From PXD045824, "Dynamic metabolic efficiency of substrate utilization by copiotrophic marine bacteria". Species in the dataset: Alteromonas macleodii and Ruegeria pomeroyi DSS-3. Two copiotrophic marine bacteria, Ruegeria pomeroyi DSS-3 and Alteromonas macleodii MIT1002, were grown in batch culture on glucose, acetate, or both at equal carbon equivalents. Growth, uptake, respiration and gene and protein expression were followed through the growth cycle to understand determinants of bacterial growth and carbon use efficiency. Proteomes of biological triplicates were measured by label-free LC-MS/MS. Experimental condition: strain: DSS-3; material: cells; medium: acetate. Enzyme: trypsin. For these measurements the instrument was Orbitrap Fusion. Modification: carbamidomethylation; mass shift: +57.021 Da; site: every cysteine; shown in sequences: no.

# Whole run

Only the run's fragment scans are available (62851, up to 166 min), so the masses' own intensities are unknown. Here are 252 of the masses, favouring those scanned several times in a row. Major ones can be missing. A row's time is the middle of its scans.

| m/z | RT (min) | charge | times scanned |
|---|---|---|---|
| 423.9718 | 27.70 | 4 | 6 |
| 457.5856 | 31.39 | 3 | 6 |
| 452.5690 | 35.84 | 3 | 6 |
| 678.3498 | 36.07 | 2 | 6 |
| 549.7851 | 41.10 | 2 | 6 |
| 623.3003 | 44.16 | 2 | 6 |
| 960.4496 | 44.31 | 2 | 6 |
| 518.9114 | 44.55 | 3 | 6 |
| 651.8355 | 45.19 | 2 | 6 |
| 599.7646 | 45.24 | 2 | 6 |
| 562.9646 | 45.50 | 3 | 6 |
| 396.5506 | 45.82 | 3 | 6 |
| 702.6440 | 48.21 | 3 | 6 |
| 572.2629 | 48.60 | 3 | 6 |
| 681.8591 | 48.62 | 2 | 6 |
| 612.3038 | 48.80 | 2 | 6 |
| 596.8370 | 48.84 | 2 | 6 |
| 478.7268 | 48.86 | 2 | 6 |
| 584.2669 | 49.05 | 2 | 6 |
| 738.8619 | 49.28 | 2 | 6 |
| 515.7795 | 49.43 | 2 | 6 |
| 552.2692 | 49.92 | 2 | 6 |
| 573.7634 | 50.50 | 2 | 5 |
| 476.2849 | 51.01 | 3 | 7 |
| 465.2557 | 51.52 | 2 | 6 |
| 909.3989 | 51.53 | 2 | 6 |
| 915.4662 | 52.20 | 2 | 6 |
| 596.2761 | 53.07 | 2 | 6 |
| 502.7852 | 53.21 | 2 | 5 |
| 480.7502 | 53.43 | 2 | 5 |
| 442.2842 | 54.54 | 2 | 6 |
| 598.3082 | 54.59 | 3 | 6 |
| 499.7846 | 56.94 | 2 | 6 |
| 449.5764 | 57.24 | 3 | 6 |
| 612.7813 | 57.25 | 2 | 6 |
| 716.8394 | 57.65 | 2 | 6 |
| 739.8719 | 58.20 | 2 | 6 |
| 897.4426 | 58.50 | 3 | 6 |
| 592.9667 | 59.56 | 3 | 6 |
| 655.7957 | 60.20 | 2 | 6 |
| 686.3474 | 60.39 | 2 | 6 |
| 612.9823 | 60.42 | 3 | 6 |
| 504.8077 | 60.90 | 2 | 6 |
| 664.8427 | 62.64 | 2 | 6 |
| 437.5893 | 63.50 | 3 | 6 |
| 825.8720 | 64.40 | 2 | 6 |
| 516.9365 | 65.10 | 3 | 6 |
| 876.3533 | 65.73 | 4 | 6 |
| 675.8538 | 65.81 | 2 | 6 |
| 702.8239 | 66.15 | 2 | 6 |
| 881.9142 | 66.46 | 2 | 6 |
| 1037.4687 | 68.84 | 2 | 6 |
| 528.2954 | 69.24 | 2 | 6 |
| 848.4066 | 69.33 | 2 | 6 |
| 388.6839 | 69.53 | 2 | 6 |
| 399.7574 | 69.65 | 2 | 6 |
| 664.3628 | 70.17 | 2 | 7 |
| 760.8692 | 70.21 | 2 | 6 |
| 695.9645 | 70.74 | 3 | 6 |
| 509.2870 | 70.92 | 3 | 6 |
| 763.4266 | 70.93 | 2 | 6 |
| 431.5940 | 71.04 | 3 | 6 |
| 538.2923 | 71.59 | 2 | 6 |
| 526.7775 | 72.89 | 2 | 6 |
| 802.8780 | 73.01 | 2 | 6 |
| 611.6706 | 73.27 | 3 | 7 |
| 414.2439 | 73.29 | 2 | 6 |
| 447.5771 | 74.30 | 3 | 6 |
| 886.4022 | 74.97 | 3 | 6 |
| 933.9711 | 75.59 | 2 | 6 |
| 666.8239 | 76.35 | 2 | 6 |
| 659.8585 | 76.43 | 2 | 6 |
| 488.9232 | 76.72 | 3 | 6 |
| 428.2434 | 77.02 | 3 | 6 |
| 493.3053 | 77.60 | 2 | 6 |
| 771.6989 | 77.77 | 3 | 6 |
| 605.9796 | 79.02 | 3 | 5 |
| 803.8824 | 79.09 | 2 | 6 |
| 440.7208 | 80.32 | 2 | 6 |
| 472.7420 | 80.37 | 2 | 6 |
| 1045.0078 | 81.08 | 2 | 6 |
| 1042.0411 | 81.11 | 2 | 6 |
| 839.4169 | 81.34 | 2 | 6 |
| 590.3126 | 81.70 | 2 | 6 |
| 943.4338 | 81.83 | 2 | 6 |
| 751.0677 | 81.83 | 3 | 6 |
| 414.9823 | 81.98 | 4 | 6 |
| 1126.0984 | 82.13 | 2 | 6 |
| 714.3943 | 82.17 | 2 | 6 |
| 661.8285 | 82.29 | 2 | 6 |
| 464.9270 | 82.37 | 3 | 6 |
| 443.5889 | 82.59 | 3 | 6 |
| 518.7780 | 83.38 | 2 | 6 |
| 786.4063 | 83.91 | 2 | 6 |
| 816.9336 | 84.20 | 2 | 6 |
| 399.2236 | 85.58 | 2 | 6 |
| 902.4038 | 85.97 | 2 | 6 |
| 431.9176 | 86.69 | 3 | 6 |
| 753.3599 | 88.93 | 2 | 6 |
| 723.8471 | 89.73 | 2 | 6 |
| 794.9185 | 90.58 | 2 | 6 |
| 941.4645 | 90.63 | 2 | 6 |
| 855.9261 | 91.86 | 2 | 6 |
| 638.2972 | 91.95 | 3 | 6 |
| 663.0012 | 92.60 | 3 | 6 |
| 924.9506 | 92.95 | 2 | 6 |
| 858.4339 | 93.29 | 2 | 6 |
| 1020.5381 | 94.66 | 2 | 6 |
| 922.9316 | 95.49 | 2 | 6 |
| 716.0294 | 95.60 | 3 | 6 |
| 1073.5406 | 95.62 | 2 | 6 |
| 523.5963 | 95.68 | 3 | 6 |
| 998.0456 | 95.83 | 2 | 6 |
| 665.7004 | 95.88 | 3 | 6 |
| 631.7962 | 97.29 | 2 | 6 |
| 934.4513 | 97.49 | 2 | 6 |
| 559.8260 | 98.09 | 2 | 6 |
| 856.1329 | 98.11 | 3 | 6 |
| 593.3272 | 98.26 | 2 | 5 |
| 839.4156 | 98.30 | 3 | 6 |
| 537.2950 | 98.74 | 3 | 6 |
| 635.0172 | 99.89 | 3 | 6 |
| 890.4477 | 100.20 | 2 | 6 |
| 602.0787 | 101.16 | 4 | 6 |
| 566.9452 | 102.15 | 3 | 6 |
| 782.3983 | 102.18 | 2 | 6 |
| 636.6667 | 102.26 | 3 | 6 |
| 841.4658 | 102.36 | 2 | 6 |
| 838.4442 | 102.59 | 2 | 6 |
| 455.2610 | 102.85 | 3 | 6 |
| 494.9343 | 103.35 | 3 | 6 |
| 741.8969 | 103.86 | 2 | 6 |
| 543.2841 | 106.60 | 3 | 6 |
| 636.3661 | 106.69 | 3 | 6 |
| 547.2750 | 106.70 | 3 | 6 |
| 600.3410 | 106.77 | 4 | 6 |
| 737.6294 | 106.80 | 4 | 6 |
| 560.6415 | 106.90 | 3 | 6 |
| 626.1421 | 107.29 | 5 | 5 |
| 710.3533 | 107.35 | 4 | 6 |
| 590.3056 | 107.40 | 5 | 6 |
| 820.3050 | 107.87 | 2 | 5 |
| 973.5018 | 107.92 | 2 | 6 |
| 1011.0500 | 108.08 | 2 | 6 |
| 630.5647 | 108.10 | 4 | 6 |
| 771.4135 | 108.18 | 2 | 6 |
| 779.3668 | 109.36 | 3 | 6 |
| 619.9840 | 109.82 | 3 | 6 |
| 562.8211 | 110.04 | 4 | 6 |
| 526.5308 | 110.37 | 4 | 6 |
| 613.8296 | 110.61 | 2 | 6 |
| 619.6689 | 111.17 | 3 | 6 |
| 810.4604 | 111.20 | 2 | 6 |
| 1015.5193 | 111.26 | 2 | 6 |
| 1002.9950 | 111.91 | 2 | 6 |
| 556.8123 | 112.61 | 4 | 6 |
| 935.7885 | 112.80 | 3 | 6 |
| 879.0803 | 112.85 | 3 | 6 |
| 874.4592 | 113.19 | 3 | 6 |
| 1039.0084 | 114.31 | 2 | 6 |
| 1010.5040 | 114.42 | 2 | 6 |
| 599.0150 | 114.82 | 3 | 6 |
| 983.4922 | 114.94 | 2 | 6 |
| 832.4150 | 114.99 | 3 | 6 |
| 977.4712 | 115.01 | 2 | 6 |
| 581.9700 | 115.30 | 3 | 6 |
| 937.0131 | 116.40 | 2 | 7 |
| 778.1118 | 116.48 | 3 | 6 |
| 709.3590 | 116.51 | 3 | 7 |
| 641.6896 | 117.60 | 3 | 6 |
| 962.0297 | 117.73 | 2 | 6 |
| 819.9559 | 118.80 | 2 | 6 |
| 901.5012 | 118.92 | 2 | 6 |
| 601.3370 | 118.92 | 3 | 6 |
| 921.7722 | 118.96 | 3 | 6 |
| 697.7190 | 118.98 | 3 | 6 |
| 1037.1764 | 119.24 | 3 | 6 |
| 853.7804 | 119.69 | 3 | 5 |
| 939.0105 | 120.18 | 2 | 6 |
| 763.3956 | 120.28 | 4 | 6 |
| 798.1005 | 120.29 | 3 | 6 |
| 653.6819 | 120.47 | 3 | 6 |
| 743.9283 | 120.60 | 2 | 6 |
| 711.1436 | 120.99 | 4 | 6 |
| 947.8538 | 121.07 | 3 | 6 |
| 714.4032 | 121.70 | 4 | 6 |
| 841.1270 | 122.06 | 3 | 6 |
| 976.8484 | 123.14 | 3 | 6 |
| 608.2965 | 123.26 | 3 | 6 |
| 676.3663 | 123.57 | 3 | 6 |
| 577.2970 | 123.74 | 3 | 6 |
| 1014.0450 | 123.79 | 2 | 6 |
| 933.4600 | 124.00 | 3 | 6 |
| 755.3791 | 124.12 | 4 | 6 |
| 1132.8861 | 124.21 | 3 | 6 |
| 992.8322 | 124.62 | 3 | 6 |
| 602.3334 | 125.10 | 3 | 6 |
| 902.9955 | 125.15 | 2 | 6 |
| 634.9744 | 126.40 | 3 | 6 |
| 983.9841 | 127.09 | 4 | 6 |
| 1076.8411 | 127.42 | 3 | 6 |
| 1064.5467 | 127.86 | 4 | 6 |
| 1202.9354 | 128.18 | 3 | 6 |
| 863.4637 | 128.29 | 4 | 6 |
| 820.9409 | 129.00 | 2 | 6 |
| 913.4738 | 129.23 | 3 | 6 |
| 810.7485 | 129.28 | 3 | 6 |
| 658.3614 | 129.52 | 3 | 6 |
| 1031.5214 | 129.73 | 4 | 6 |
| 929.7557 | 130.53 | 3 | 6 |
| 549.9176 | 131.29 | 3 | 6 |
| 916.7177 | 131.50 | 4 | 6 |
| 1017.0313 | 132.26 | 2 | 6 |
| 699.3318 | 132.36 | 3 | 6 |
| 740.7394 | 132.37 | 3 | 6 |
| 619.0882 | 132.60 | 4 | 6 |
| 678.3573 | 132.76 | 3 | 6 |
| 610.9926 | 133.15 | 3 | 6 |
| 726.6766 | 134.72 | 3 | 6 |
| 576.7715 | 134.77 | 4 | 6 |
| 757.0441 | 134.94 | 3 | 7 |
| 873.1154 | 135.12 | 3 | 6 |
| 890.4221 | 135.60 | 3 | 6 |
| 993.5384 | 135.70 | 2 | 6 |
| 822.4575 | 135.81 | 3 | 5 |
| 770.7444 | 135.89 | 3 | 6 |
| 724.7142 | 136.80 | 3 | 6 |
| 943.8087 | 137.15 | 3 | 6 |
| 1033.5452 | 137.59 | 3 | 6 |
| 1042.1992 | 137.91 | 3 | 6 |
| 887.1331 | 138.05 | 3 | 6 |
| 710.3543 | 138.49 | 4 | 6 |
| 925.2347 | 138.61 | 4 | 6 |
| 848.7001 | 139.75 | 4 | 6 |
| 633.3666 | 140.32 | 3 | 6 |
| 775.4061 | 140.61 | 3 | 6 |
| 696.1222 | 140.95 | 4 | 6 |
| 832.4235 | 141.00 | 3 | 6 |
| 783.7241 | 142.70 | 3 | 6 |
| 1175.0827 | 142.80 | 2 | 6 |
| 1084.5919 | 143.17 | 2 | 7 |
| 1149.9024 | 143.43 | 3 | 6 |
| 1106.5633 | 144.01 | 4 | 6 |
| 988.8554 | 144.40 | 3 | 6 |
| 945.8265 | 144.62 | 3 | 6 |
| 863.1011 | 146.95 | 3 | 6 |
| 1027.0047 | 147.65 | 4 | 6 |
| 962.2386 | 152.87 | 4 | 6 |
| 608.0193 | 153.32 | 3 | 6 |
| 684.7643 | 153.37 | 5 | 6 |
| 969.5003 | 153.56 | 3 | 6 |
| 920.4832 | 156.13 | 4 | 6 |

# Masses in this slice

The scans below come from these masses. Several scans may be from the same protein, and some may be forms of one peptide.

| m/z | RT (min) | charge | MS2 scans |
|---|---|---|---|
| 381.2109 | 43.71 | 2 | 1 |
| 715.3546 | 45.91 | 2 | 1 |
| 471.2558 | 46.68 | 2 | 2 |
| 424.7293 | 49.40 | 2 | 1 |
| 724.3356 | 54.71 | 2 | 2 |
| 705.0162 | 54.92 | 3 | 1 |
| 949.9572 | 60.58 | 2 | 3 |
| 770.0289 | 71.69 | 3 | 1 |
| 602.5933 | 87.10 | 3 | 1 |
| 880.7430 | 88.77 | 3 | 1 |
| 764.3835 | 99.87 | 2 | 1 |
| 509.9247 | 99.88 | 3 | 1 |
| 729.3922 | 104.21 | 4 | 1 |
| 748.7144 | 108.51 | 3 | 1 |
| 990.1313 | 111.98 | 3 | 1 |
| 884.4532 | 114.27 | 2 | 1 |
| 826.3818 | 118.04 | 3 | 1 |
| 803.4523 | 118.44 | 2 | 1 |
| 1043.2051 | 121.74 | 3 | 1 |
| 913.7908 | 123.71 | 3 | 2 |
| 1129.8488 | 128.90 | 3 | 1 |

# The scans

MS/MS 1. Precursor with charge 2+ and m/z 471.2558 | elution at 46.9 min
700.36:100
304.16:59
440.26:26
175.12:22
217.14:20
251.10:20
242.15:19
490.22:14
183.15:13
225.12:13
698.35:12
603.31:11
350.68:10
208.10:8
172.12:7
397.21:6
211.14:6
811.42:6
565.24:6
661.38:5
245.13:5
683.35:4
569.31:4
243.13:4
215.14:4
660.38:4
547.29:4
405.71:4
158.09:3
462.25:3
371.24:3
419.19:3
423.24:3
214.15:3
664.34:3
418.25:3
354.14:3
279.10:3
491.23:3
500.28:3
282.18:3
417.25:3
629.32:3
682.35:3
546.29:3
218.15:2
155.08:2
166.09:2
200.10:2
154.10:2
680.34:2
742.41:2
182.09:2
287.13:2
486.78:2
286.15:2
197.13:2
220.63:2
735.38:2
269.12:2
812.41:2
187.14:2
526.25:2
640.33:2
Fragment ions: 158.09 -> y1-NH3, 175.12 -> y1, 183.15 -> int PL-CO, 211.14 -> int PL, 214.15 -> a2, 225.12 -> b2-NH3, 242.15 -> b2, 282.18 -> int PLA, 286.15 -> y2-H2O, 287.13 -> y2-NH3, 304.16 -> y2, 350.68 -> y6++, 397.21 -> int PLAD, 405.71 -> y7-H2O++, 419.19 -> y3, 462.25 -> p-H2O++, 490.22 -> y4, 526.25 -> int PLADE, 603.31 -> y5, 682.35 -> y6-H2O, 700.36 -> y6
Ranked matches:
1) IQPLADER	secure, 99%
From: Oxidoreductase, FAD-binding protein (SPO3552, Q5LML1)

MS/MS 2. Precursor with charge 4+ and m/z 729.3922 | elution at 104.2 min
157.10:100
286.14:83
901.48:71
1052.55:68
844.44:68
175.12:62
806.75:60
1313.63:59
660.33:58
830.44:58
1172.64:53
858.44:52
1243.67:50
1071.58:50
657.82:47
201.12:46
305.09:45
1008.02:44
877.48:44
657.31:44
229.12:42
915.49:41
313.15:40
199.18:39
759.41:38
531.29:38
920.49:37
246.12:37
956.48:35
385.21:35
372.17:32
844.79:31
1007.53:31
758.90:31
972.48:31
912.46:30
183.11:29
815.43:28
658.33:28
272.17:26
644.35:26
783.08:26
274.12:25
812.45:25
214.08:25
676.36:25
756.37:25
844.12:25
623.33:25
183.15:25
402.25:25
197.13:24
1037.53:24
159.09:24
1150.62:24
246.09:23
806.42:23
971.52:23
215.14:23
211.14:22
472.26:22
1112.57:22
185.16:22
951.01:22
Fragment ions: 157.10 -> b2, 175.12 -> y1, 286.14 -> b3, 385.21 -> b4, 402.25 -> y3, 531.29 -> y4, 660.33 -> y5, 758.90 -> b15-H2O++, 759.41 -> b15-NH3++, 806.42 -> y23+++, 806.75 -> y23+++ isotope, 830.44 -> y7, 844.12 -> y24+++, 901.48 -> y8, 951.01 -> b19++, 1007.53 -> b20++, 1071.58 -> y10, 1172.64 -> y11, 1243.67 -> y12
Ranked matches:
1) GVEVLAEAPDRGQVIHATGIAGLEELNR	secure, 99%
From: Oxidoreductase, FAD-binding protein (SPO3552, Q5LML1)

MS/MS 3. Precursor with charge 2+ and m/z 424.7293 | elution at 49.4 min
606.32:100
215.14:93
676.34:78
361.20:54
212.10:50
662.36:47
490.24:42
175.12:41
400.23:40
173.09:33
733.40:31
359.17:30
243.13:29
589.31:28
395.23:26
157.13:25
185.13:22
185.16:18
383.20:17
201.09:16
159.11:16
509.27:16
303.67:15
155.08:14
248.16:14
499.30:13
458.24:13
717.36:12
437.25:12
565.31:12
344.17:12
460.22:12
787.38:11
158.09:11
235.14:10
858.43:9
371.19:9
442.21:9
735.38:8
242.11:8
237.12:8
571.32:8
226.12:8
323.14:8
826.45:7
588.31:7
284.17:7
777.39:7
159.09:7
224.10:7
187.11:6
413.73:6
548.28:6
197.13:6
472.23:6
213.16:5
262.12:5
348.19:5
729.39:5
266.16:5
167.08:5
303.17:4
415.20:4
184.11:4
Fragment ions: 215.14 -> a2, 243.13 -> b2, 248.16 -> y2, 303.67 -> y5++, 359.17 -> int PNF, 395.23 -> y3, 460.22 -> int PNFT, 509.27 -> y4, 588.31 -> y5-H2O, 606.32 -> y5, 717.36 -> y6-H2O
Ranked matches:
1) IEPNFTK	secure, 99%
From: Na(+)-translocating NADH-quinone reductase subunit B (nqrB, Q5LLJ0)
Likely interfering peptide: ATSVEWR (2+, m/z 424.72): 173.09 -> b2, 175.12 -> y1, 361.20 -> y2, 490.24 -> y3, 589.31 -> y4, 676.34 -> y5, 777.39 -> y6

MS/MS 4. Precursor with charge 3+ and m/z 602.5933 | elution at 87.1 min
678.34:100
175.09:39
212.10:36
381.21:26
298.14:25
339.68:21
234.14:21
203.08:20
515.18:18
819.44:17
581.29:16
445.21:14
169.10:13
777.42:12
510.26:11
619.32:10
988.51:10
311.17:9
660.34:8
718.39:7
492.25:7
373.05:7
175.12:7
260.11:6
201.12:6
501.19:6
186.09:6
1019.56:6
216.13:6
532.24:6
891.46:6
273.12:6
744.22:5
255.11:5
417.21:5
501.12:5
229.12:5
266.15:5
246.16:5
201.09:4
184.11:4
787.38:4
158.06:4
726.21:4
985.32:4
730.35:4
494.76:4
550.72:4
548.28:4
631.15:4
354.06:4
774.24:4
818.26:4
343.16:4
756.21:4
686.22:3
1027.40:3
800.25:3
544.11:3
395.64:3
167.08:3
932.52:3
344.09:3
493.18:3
Fragment ions: none
Ranked matches: none found

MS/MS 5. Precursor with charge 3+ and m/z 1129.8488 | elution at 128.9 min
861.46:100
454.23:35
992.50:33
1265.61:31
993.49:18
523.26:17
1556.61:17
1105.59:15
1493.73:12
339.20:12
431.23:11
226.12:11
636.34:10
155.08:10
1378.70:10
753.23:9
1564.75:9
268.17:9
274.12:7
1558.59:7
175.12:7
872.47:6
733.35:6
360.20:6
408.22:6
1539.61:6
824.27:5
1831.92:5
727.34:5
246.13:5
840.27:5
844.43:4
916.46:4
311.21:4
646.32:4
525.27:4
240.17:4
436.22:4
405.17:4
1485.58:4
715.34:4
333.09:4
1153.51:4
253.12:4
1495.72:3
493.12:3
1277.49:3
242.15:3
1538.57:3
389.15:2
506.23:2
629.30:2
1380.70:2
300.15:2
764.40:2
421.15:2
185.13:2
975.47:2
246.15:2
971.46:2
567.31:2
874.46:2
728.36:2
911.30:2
Fragment ions: 155.08 -> int PG, 175.12 -> y1, 185.13 -> b2, 226.12 -> int PQ, 242.15 -> b3, 246.13 -> int IC-CO, 246.15 -> y2, 268.17 -> int PGL, 274.12 -> int IC, 300.15 -> int LAD, 333.09 -> int CGD, 339.20 -> int PQI, 360.20 -> y3, 389.15 -> int DIC, 421.15 -> int PYC, 431.23 -> y7++, 454.23 -> int PGLAD, 493.12 -> int CCGD, 523.26 -> y4, 567.31 -> int PGLADI, 636.34 -> y5, 646.32 -> b6, 715.34 -> b7-H2O, 733.35 -> b7, 764.40 -> y6, 844.43 -> y7-NH3, 861.46 -> y7, 916.46 -> y16++, 992.50 -> y8, 1105.59 -> y9, 1153.51 -> b10, 1265.61 -> y10, 1378.70 -> y11, 1485.58 -> b13, 1493.73 -> y12, 1556.61 -> b14, 1564.75 -> y13, 1831.92 -> y16
Ranked matches:
1) LAGFEQSPYCCGDAPGLADICLMPQIYNAR	secure, 99%
From: Maleylacetoacetate isomerase (hmgC, Q5LVM1)

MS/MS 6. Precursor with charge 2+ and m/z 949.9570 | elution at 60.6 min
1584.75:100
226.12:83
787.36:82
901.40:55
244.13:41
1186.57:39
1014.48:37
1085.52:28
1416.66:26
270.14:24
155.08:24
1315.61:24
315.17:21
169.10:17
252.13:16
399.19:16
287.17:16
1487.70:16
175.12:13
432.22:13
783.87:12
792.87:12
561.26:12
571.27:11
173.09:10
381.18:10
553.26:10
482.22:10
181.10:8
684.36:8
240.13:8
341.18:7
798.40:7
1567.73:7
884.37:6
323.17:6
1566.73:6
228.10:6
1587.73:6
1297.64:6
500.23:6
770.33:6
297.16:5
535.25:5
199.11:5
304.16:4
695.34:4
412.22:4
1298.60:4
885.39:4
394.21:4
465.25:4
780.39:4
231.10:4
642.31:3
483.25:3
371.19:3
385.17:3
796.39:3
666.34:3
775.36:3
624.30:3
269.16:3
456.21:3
Fragment ions: 155.08 -> b2-H2O, 169.10 -> int AP, 173.09 -> b2, 175.12 -> y1, 226.12 -> b3-H2O, 231.10 -> int TE, 240.13 -> int AAP, 244.13 -> b3, 252.13 -> int PAT-H2O, 270.14 -> int PAT, 287.17 -> a4, 297.16 -> b4-H2O, 304.16 -> y2, 315.17 -> b4, 341.18 -> int TAAP, 394.21 -> b5-H2O, 399.19 -> int PATE, 412.22 -> b5, 432.22 -> y3, 465.25 -> b6-H2O, 483.25 -> b6, 500.23 -> int PATET, 561.26 -> y4, 571.27 -> int PATETA, 695.34 -> b8-H2O, 770.33 -> y6-NH3, 783.87 -> y14-H2O++, 787.36 -> y6, 792.87 -> y14++, 796.39 -> b9-H2O, 884.37 -> y7-NH3, 901.40 -> y7, 1014.48 -> y8, 1085.52 -> y9, 1186.57 -> y10, 1315.61 -> y11, 1416.66 -> y12, 1487.70 -> y13, 1566.73 -> y14-H2O, 1567.73 -> y14-NH3, 1584.75 -> y14
Ranked matches:
1) ATAAPATETALNPEEQER	secure, 99%
From: Cytochrome c-type biogenesis protein (SPO1881, Q5LS87)

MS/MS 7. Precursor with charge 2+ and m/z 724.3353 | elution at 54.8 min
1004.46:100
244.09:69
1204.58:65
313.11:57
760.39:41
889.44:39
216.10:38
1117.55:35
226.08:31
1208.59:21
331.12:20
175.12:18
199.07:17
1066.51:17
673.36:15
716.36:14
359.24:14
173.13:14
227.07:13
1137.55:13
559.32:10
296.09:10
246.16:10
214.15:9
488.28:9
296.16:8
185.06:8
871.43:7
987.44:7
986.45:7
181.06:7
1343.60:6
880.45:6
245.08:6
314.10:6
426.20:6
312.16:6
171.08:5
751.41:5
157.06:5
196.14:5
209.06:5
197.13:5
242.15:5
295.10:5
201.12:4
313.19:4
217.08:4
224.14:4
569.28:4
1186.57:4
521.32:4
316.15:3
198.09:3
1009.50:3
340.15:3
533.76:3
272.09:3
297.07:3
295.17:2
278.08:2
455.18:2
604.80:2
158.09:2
Fragment ions: 158.09 -> y1-NH3, 173.13 -> int SI-CO, 175.12 -> y1, 199.07 -> int ES-H2O, 201.12 -> int SI, 216.10 -> a2, 217.08 -> int ES, 226.08 -> b2-H2O, 227.07 -> b2-NH3, 244.09 -> b2, 245.08 -> int DE, 246.16 -> y2, 313.11 -> b3-H2O, 314.10 -> b3-NH3, 316.15 -> int SID, 331.12 -> b3, 359.24 -> y3, 426.20 -> b4-H2O, 488.28 -> y4, 559.32 -> y5, 673.36 -> y6, 760.39 -> y7, 871.43 -> y8-H2O, 889.44 -> y8, 986.45 -> y9-H2O, 987.44 -> y9-NH3, 1004.46 -> y9, 1117.55 -> y10, 1186.57 -> y11-H2O, 1204.58 -> y11
Ranked matches:
1) NESIDESNAELAR	secure, 99%
From: Cytochrome c-type biogenesis protein (SPO1881, Q5LS87)

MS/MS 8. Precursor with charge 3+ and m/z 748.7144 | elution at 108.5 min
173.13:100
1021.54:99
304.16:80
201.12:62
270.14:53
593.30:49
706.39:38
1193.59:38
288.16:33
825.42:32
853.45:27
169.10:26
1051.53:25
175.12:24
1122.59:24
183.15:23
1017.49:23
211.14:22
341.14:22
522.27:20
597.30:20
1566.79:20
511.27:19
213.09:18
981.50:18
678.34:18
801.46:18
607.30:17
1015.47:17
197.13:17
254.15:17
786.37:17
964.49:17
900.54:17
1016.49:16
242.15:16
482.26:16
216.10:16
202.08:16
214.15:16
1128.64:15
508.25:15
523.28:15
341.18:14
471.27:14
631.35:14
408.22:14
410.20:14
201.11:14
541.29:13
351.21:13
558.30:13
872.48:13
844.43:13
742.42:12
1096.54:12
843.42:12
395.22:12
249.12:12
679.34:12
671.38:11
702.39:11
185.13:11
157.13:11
Fragment ions: 169.10 -> b2, 242.15 -> int LGA, 341.14 -> int PDQ, 351.21 -> y3, 408.22 -> y4, 522.27 -> y5, 593.30 -> y6, 597.30 -> y11++, 607.30 -> int PMLGAH, 678.34 -> b7, 706.39 -> y7, 843.42 -> y15-H2O++, 853.45 -> y8, 964.49 -> y9-NH3, 981.50 -> y9, 1051.53 -> b10, 1096.54 -> y10, 1193.59 -> y11, 1566.79 -> y14
Ranked matches:
1) APMLGAHPLYPDQFIANGGFK	secure, 99%
From: Oxidoreductase, FAD-binding protein (SPO3552, Q5LML1)
Likely interfering peptide: SLSLSALGDNYTPVGHVLDER (3+, m/z 748.38): 175.12 -> y1, 201.12 -> b2, 288.16 -> b3, 304.16 -> y2, 825.42 -> y7, 1021.54 -> y9, 1122.59 -> y10

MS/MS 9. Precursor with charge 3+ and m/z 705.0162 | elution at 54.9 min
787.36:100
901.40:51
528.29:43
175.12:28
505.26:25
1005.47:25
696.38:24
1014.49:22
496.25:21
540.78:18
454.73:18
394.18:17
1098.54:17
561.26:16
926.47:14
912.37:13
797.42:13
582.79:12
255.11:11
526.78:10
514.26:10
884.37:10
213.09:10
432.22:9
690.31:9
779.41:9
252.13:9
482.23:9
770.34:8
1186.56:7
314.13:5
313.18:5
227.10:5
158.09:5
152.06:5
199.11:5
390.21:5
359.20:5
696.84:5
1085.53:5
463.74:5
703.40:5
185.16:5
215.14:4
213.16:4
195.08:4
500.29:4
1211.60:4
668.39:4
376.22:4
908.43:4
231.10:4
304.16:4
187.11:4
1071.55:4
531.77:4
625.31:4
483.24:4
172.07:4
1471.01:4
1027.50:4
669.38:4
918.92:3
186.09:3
Fragment ions: 158.09 -> y1-NH3, 175.12 -> y1, 199.11 -> int PE-CO, 213.09 -> int TE-H2O, 227.10 -> int PE, 231.10 -> int TE, 304.16 -> y2, 313.18 -> b7++, 390.21 -> b9-H2O++, 394.18 -> y6++, 432.22 -> y3, 454.73 -> b10-H2O++, 463.74 -> b10++, 500.29 -> a6, 505.26 -> b11-H2O++, 514.26 -> b11++, 528.29 -> b6, 540.78 -> b12-H2O++, 561.26 -> y4, 696.38 -> b8, 770.34 -> y6-NH3, 779.41 -> b9-H2O, 787.36 -> y6, 797.42 -> b9, 884.37 -> y7-NH3, 901.40 -> y7, 926.47 -> b10, 1014.49 -> y8, 1085.53 -> y9, 1098.54 -> b12, 1186.56 -> y10
Ranked matches:
1) GRATAAPATETALNPEEQER with an M+1 precursor	secure, 99%
From: Cytochrome c-type biogenesis protein (SPO1881, Q5LS87)

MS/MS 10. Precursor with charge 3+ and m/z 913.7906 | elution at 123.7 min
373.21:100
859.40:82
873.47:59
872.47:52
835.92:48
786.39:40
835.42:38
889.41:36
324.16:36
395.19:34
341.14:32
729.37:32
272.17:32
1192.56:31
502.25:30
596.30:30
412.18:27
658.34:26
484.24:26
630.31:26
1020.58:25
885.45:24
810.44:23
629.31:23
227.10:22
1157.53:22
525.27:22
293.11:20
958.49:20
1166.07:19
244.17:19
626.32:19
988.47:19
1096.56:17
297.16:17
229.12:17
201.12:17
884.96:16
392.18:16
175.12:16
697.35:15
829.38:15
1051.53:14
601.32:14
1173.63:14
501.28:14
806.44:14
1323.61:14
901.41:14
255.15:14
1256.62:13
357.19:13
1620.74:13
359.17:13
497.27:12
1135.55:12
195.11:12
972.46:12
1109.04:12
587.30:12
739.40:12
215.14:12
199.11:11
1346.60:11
Fragment ions: 215.14 -> b2, 324.16 -> int PPE, 341.14 -> int PDQ, 373.21 -> y3, 395.19 -> int PPEA, 412.18 -> int PDQA, 484.24 -> y4-H2O, 502.25 -> y4, 525.27 -> int PDQAL, 596.30 -> int PDQALA, 601.32 -> y5, 626.32 -> b6, 658.34 -> y6, 729.37 -> y7, 739.40 -> b7, 810.44 -> b8, 859.40 -> y16++, 889.41 -> y8, 988.47 -> y9, 1020.58 -> b10, 1135.55 -> y10, 1192.56 -> y11, 1323.61 -> y12, 1620.74 -> y15
Ranked matches:
1) ITPDQALAPLPPEAMGFVCAGVEPEK with an M+2 precursor	secure, 99%
From: Transcriptional regulator, AraC family (SPO1002, Q5LUQ1)

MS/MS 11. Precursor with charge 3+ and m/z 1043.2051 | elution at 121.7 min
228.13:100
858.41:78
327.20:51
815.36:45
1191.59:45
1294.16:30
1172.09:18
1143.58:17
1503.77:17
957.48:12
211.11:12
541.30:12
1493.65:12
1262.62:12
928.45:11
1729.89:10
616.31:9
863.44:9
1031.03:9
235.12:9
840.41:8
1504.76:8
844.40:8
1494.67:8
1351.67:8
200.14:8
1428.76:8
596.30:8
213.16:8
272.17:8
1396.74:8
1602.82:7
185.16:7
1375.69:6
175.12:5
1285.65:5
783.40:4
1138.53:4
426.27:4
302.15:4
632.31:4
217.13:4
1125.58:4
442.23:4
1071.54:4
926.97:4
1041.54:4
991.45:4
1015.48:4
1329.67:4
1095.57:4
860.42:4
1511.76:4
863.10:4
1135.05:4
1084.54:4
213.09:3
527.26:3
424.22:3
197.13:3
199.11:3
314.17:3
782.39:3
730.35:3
Fragment ions: 185.16 -> int LV-CO, 197.13 -> int VP, 200.14 -> a2, 211.11 -> b2-NH3, 213.09 -> int DP, 213.16 -> int LV, 228.13 -> b2, 235.12 -> int PH, 302.15 -> int PFG, 314.17 -> int VVD, 327.20 -> b3, 426.27 -> b4, 442.23 -> int QVVD, 527.26 -> int PFGPGA, 541.30 -> b5, 596.30 -> y10++, 632.31 -> y5, 840.41 -> y7-H2O, 858.41 -> y7, 957.48 -> y8, 1031.03 -> y21++, 1135.05 -> y24-NH3++, 1143.58 -> y24++, 1172.09 -> y25++, 1191.59 -> y10, 1262.62 -> y11, 1285.65 -> y27-NH3++, 1294.16 -> y27++, 1351.67 -> y28++, 1375.69 -> y12, 1428.76 -> y13-H2O, 1503.77 -> y14, 1602.82 -> y15
Ranked matches:
1) VQVVDPFGPGAGSSGGLVGALAPHVPENWNAK	probable, 90%
From: Oxidoreductase, FAD-binding protein (SPO3552, Q5LML1)

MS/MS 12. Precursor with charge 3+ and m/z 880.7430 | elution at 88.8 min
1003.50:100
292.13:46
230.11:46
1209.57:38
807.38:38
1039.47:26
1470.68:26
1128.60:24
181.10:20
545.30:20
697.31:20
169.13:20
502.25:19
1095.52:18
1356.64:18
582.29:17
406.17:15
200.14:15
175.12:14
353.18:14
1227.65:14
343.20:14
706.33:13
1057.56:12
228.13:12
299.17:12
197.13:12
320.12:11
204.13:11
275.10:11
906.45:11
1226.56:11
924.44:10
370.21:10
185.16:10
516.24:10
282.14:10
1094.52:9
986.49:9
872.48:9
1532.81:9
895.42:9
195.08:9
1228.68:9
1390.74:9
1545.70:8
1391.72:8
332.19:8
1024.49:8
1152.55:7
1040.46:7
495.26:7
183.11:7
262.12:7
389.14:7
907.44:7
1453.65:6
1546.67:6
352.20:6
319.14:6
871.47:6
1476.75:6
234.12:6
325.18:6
Fragment ions: 175.12 -> y1, 230.11 -> b2, 325.18 -> b3-H2O, 343.20 -> b3, 502.25 -> y9++, 706.33 -> y6, 807.38 -> y7, 906.45 -> y8, 1003.50 -> y9, 1546.67 -> b13-H2O
Ranked matches:
1) TQLYTWHTMTEN(deam)GAPVTCSNGLR with an M+2 precursor	favoured, 70%
2) TQLYTWHTMTENGAPVTCSNGLR with an M+3 precursor	outside chance, 20%
From: Transcriptional regulator, AraC family (SPO1002, Q5LUQ1)

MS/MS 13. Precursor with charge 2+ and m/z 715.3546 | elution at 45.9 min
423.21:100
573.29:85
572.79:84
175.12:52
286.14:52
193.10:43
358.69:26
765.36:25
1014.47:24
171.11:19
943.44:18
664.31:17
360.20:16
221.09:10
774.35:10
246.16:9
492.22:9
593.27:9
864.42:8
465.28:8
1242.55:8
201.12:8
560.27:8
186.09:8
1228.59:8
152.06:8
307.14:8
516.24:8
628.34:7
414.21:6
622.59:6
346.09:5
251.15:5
Fragment ions: 171.11 -> b2, 175.12 -> y1, 186.09 -> int NA, 246.16 -> y2, 286.14 -> b3, 358.69 -> y6++, 360.20 -> y3, 414.21 -> y7-H2O++, 423.21 -> y7++, 516.24 -> y9++, 560.27 -> y5, 572.79 -> y10++, 573.29 -> y10++ isotope
Ranked matches:
1) AVDLADERAENAR	secure, 99%
From: Oxidoreductase, FAD-binding protein (SPO3552, Q5LML1)

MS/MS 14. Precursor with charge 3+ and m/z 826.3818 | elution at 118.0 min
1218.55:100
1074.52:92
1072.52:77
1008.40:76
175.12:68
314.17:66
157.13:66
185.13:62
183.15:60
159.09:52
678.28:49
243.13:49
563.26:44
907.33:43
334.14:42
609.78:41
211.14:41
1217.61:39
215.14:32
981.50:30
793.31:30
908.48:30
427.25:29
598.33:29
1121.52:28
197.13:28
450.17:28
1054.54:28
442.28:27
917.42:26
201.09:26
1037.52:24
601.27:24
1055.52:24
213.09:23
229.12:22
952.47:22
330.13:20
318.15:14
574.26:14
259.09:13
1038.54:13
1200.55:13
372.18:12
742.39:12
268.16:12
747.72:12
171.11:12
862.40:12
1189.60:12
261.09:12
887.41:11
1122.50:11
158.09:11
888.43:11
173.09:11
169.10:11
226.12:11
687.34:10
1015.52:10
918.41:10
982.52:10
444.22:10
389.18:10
Fragment ions: 157.13 -> a2, 158.09 -> y1-NH3, 175.12 -> y1, 185.13 -> b2, 314.17 -> b3, 330.13 -> int EAE, 372.18 -> int ELE, 427.25 -> b4, 450.17 -> y3, 563.26 -> y4, 601.27 -> y10-NH3++, 609.78 -> y10++, 678.28 -> y5, 687.34 -> b6, 793.31 -> y6, 887.41 -> b8, 1008.40 -> y8, 1218.55 -> y10
Ranked matches:
1) AIELMEAELEEPLTNDDLCDR with an M+1 precursor	secure, 99%
From: Transcriptional regulator, AraC family (SPO1002, Q5LUQ1)

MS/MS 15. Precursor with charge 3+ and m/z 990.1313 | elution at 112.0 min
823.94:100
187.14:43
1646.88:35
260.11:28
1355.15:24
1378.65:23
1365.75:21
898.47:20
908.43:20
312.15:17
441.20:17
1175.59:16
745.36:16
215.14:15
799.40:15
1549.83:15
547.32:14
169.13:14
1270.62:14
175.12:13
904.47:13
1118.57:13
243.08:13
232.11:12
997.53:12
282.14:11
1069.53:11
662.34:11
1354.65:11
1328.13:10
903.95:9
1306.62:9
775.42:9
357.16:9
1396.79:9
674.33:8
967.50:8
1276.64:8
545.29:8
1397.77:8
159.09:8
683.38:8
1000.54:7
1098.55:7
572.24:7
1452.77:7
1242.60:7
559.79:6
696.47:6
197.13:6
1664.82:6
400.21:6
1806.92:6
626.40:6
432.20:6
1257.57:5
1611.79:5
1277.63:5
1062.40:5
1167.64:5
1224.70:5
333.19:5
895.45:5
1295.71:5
Fragment ions: 159.09 -> Imm-W, 169.13 -> int PV-CO, 175.12 -> y1, 187.14 -> int TL-CO, 197.13 -> int PV, 215.14 -> int TL, 232.11 -> a2, 260.11 -> b2, 282.14 -> int PPS, 312.15 -> int PVD, 333.19 -> y3, 357.16 -> b3, 400.21 -> y7++, 441.20 -> int PVDE, 547.32 -> y5, 572.24 -> int PVDEM, 662.34 -> y6, 683.38 -> y13++, 775.42 -> y15++, 799.40 -> y7, 823.94 -> y16++, 895.45 -> y17-NH3++, 898.47 -> y8, 903.95 -> y17++, 997.53 -> y9, 1167.64 -> y11, 1354.65 -> y25++, 1355.15 -> y25++ isotope, 1365.75 -> y13, 1452.77 -> y14, 1549.83 -> y15, 1646.88 -> y16, 1806.92 -> y17
Ranked matches:
1) VCPVDEMGSWCPPSPTGLVVHDTLSAR with an M+1 precursor	secure, 99%
From: Oxidoreductase, FAD-binding protein (SPO3552, Q5LML1)

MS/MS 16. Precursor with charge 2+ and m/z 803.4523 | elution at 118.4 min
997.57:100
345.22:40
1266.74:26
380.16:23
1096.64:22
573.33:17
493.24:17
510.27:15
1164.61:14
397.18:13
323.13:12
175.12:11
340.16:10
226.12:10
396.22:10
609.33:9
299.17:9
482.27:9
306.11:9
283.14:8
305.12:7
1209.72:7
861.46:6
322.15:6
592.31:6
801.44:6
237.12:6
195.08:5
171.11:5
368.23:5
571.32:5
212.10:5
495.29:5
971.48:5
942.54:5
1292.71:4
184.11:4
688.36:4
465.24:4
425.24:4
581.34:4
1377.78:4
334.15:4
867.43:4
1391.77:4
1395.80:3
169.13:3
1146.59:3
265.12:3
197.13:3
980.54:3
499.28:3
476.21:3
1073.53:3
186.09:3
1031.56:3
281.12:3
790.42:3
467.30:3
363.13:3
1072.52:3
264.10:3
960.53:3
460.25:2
Fragment ions: 169.13 -> int VP-CO, 171.11 -> int GL, 175.12 -> y1, 184.11 -> a2, 186.09 -> int QG, 195.08 -> b2-NH3, 197.13 -> int VP, 212.10 -> b2, 226.12 -> int PQ, 283.14 -> int PQG, 299.17 -> int QGL, 322.15 -> b3-H2O, 323.13 -> b3-NH3, 340.16 -> b3, 345.22 -> y3, 380.16 -> b4-NH3, 396.22 -> int PQGL, 397.18 -> b4, 425.24 -> int PVLD, 460.25 -> y4, 482.27 -> a5, 493.24 -> b5-NH3, 495.29 -> int PQGLV, 499.28 -> y9++, 510.27 -> b5, 573.33 -> y5, 581.34 -> a6, 592.31 -> b6-NH3, 609.33 -> b6, 688.36 -> y6, 801.44 -> y7, 980.54 -> y9-NH3, 997.57 -> y9, 1096.64 -> y10, 1209.72 -> y11, 1266.74 -> y12, 1377.78 -> y13-NH3
Ranked matches:
1) NPQGLVPVLDIDGLR	secure, 99%
From: Maleylacetoacetate isomerase (hmgC, Q5LVM1)

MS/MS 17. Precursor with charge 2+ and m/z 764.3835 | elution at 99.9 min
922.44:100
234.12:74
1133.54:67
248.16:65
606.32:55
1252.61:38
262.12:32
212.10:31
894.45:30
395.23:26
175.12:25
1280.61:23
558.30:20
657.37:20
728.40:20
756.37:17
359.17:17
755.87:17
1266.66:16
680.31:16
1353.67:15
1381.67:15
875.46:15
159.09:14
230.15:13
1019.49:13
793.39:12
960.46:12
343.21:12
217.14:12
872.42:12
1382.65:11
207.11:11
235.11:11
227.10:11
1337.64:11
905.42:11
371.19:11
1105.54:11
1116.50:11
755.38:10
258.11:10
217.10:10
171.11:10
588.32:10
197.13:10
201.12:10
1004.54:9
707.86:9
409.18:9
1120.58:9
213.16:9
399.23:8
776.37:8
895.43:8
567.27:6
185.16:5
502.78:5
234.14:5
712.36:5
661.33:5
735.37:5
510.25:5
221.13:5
Compared with scan 3, the neutral mass is about 679.31 Da heavier. Shared peaks include scan 3's y2, y3 and y5. Moved by the same mass: that scan's b2 to 922.44 (b7 here).
Fragment ions: 212.10 -> int PN, 227.10 -> int EP, 230.15 -> y2-H2O, 234.12 -> a2, 248.16 -> y2, 262.12 -> b2, 359.17 -> int PNF, 395.23 -> y3, 399.23 -> int RIE, 409.18 -> b3, 502.78 -> y8++, 510.25 -> b8++, 567.27 -> b9++, 588.32 -> y5-H2O, 606.32 -> y5, 680.31 -> b5, 735.37 -> y6, 755.38 -> p-H2O++, 755.87 -> p-NH3++, 756.37 -> p-NH3++ isotope, 776.37 -> b6-NH3, 793.39 -> b6, 894.45 -> a7, 905.42 -> b7-NH3, 922.44 -> b7, 1004.54 -> y8, 1019.49 -> b8, 1105.54 -> a9, 1116.50 -> b9-NH3, 1133.54 -> b9, 1252.61 -> a10, 1266.66 -> y10, 1280.61 -> b10, 1381.67 -> b11
Ranked matches:
1) NFFDRIEPNFTK	secure, 99%
From: Na(+)-translocating NADH-quinone reductase subunit B (nqrB, Q5LLJ0)

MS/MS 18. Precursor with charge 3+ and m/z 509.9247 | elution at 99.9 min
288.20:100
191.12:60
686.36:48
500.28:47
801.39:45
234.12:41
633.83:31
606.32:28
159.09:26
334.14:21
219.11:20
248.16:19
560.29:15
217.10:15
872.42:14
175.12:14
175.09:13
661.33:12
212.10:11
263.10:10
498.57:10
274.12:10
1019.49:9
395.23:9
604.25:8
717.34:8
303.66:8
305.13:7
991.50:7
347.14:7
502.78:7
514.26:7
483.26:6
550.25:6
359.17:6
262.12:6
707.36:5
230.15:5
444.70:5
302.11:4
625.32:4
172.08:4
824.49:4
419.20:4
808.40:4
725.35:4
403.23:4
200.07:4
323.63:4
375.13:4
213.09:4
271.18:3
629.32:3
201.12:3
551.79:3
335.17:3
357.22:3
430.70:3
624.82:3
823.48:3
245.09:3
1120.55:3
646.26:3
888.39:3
The same neutral mass as scan 17, in a different charge state and at about the same time. Shared peaks include that scan's b2, b8, y2, y3, y5 and y8++.
Fragment ions: 230.15 -> y2-H2O, 234.12 -> a2, 245.09 -> b2-NH3, 248.16 -> y2, 262.12 -> b2, 303.66 -> y5++, 359.17 -> int PNF, 395.23 -> y3, 419.20 -> int FDR, 502.78 -> y8++, 514.26 -> int DRIE, 560.29 -> y9++, 606.32 -> y5, 624.82 -> y10-H2O++, 625.32 -> y10-NH3++, 633.83 -> y10++, 707.36 -> y11++, 991.50 -> a8, 1019.49 -> b8
Ranked matches:
1) NFFDRIEPNFTK	secure, 99%
From: Na(+)-translocating NADH-quinone reductase subunit B (nqrB, Q5LLJ0)
Likely interfering peptide: AFDWPDIR (2+, m/z 510.25): 175.12 -> y1, 219.11 -> b2, 288.20 -> y2, 334.14 -> b3, 403.23 -> y3, 500.28 -> y4, 686.36 -> y5, 801.39 -> y6

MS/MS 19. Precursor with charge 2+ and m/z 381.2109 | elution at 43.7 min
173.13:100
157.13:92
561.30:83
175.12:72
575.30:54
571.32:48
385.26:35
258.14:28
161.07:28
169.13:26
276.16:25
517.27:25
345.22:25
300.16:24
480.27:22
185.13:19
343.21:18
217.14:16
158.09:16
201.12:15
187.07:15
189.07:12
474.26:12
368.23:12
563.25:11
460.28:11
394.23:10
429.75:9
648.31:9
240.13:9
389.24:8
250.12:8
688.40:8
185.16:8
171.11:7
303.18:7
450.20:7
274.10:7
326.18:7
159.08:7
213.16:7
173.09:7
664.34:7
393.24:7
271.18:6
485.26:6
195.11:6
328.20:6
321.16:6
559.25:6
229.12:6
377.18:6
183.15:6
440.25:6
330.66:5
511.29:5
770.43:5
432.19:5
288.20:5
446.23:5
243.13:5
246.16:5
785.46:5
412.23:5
Fragment ions: 158.09 -> y1-NH3, 173.13 -> a2, 175.12 -> y1, 201.12 -> b2, 271.18 -> y2-NH3, 274.10 -> int SEG, 288.20 -> y2, 328.20 -> y3-NH3, 345.22 -> y3, 561.30 -> y5
Ranked matches:
1) SLSEGLR	secure, 98%
From: Cytochrome c-type biogenesis protein (SPO1881, Q5LS87)
Likely interfering peptide: ALDAIEK (2+, m/z 380.22): 185.13 -> b2, 276.16 -> y2, 300.16 -> b3, 389.24 -> y3, 460.28 -> y4, 575.30 -> y5

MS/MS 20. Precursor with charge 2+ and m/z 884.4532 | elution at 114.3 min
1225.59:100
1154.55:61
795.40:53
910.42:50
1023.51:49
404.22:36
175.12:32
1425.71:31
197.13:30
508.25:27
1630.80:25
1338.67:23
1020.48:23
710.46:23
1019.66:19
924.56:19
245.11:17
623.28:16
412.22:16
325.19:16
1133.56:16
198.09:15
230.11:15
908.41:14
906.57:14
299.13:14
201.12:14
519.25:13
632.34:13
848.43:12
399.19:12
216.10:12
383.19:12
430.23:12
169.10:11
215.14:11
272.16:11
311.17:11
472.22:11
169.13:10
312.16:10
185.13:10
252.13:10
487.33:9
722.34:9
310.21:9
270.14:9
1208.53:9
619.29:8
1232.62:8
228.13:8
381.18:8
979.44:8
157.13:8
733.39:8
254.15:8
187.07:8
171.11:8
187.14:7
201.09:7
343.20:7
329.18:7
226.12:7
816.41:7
Fragment ions: 157.13 -> int LA-CO, 175.12 -> y1, 185.13 -> int LA, 187.14 -> a2, 197.13 -> b2-H2O, 198.09 -> int QS-H2O, 201.12 -> int SL, 215.14 -> b2, 216.10 -> int QS, 230.11 -> int TQ, 254.15 -> int SLA-H2O, 272.16 -> int SLA, 311.17 -> int QSL-H2O, 325.19 -> b3-H2O, 329.18 -> int QSL, 343.20 -> b3, 404.22 -> y3, 412.22 -> b4-H2O, 430.23 -> b4, 519.25 -> y4, 632.34 -> y5, 795.40 -> y6, 910.42 -> y7, 1023.51 -> y8, 1154.55 -> y9, 1225.59 -> y10, 1232.62 -> b11-NH3, 1338.67 -> y11, 1425.71 -> y12
Ranked matches:
1) LTQSLAMLDYLDQTR	secure, 99%
From: Maleylacetoacetate isomerase (hmgC, Q5LVM1)
Likely interfering peptide: KVAIAAGVPVIPATEVLGDDMDAIRK (3+, m/z 883.83): 487.33 -> y4, 710.46 -> b8, 848.43 -> y7, 906.57 -> b10, 1019.66 -> b11, 1020.48 -> y9, 1133.56 -> y10, 1630.80 -> y15

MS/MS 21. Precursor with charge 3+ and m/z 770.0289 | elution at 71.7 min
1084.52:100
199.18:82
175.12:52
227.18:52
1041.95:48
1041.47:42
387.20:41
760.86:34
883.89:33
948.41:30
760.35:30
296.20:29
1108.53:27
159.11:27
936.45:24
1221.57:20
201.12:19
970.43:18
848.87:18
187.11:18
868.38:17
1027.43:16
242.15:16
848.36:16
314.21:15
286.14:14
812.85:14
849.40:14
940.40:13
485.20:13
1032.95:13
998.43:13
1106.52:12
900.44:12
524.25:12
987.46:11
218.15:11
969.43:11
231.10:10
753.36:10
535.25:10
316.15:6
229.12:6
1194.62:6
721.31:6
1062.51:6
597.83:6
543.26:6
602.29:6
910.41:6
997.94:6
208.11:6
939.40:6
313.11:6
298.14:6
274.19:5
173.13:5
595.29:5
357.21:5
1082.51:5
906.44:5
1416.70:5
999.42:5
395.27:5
Fragment ions: 159.11 -> int SV-CO, 173.13 -> int LS-CO, 175.12 -> y1, 187.11 -> int SV, 199.18 -> a2, 201.12 -> int LS, 227.18 -> b2, 229.12 -> int VE, 296.20 -> b3-H2O, 298.14 -> int SVE-H2O, 314.21 -> b3, 316.15 -> int SVE, 387.20 -> y3, 395.27 -> b4-H2O, 524.25 -> y4, 595.29 -> y5, 602.29 -> y11-H2O++, 753.36 -> y7, 812.85 -> y14++, 848.36 -> y15++, 848.87 -> y15++ isotope, 883.89 -> y16++, 900.44 -> y8, 939.40 -> y17-H2O++, 948.41 -> y17++, 970.43 -> y9-NH3, 987.46 -> y9, 997.94 -> y18++, 998.43 -> y18++ isotope, 1032.95 -> y19-NH3++, 1041.47 -> y19++, 1084.52 -> y10, 1221.57 -> y11
Ranked matches:
1) LLSVEAACNEHPSFSAAHPDR	secure, 99%
From: Maleylacetoacetate isomerase (hmgC, Q5LVM1)

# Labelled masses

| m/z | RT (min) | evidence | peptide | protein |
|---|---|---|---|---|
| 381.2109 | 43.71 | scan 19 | SLSEGLR | Cytochrome c-type biogenesis protein (Q5LS87) |
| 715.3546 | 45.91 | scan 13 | AVDLADERAENAR | Oxidoreductase, FAD-binding protein (Q5LML1) |
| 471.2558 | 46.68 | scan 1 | IQPLADER | Oxidoreductase, FAD-binding protein (Q5LML1) |
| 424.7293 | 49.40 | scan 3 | IEPNFTK | nqrB |
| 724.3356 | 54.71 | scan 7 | NESIDESNAELAR | Cytochrome c-type biogenesis protein (Q5LS87) |
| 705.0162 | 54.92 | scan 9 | GRATAAPATETALNPEEQER with an M+1 precursor | Cytochrome c-type biogenesis protein (Q5LS87) |
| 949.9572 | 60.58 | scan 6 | ATAAPATETALNPEEQER | Cytochrome c-type biogenesis protein (Q5LS87) |
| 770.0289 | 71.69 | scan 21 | LLSVEAACNEHPSFSAAHPDR | hmgC |
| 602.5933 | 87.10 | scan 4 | unknown | - |
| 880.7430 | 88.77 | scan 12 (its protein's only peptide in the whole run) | TQLYTWHTMTEN(deam)GAPVTCSNGLR with an M+2 precursor (uncertain) | Transcriptional regulator, AraC family (Q5LUQ1) (rests on one peptide) |
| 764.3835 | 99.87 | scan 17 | NFFDRIEPNFTK | nqrB |
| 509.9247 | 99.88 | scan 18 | NFFDRIEPNFTK | nqrB |
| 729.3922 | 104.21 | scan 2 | GVEVLAEAPDRGQVIHATGIAGLEELNR | Oxidoreductase, FAD-binding protein (Q5LML1) |
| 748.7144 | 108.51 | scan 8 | APMLGAHPLYPDQFIANGGFK | Oxidoreductase, FAD-binding protein (Q5LML1) |
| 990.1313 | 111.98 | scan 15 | VCPVDEMGSWCPPSPTGLVVHDTLSAR with an M+1 precursor | Oxidoreductase, FAD-binding protein (Q5LML1) |
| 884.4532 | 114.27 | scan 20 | LTQSLAMLDYLDQTR | hmgC |
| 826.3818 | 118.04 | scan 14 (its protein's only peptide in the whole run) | AIELMEAELEEPLTNDDLCDR with an M+1 precursor | Transcriptional regulator, AraC family (Q5LUQ1) (rests on one peptide) |
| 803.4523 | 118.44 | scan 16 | NPQGLVPVLDIDGLR | hmgC |
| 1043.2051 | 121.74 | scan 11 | VQVVDPFGPGAGSSGGLVGALAPHVPENWNAK | Oxidoreductase, FAD-binding protein (Q5LML1) |
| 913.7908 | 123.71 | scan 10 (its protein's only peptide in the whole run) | ITPDQALAPLPPEAMGFVCAGVEPEK with an M+2 precursor | Transcriptional regulator, AraC family (Q5LUQ1) (rests on one peptide) |
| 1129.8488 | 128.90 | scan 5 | LAGFEQSPYCCGDAPGLADICLMPQIYNAR | hmgC |

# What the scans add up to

- Scans 1, 2, 8, 11, 13 and 15: 6 peptides of Oxidoreductase, FAD-binding protein (SPO3552, Q5LML1). These scans cover residues 29-60, 94-114, 125-151, 169-196 and 293-313 of its 347 residues.
- Scans 3, 17 and 18: 2 peptides of Na(+)-translocating NADH-quinone reductase subunit B (nqrB, Q5LLJ0). These scans cover residues 5-16 of its 402 residues.
- Scans 5, 16, 20 and 21: 4 peptides of Maleylacetoacetate isomerase (hmgC, Q5LVM1). These scans cover residues 50-79, 147-176 and 188-208 of its 213 residues.
- Scans 6, 7, 9 and 19: 4 peptides of Cytochrome c-type biogenesis protein (SPO1881, Q5LS87). These scans cover residues 35-41, 47-59 and 124-143 of its 150 residues.
- Scans 10, 12 and 14: 3 peptides of Transcriptional regulator, AraC family (SPO1002, Q5LUQ1). These scans cover residues 55-103 and 236-256 of its 334 residues.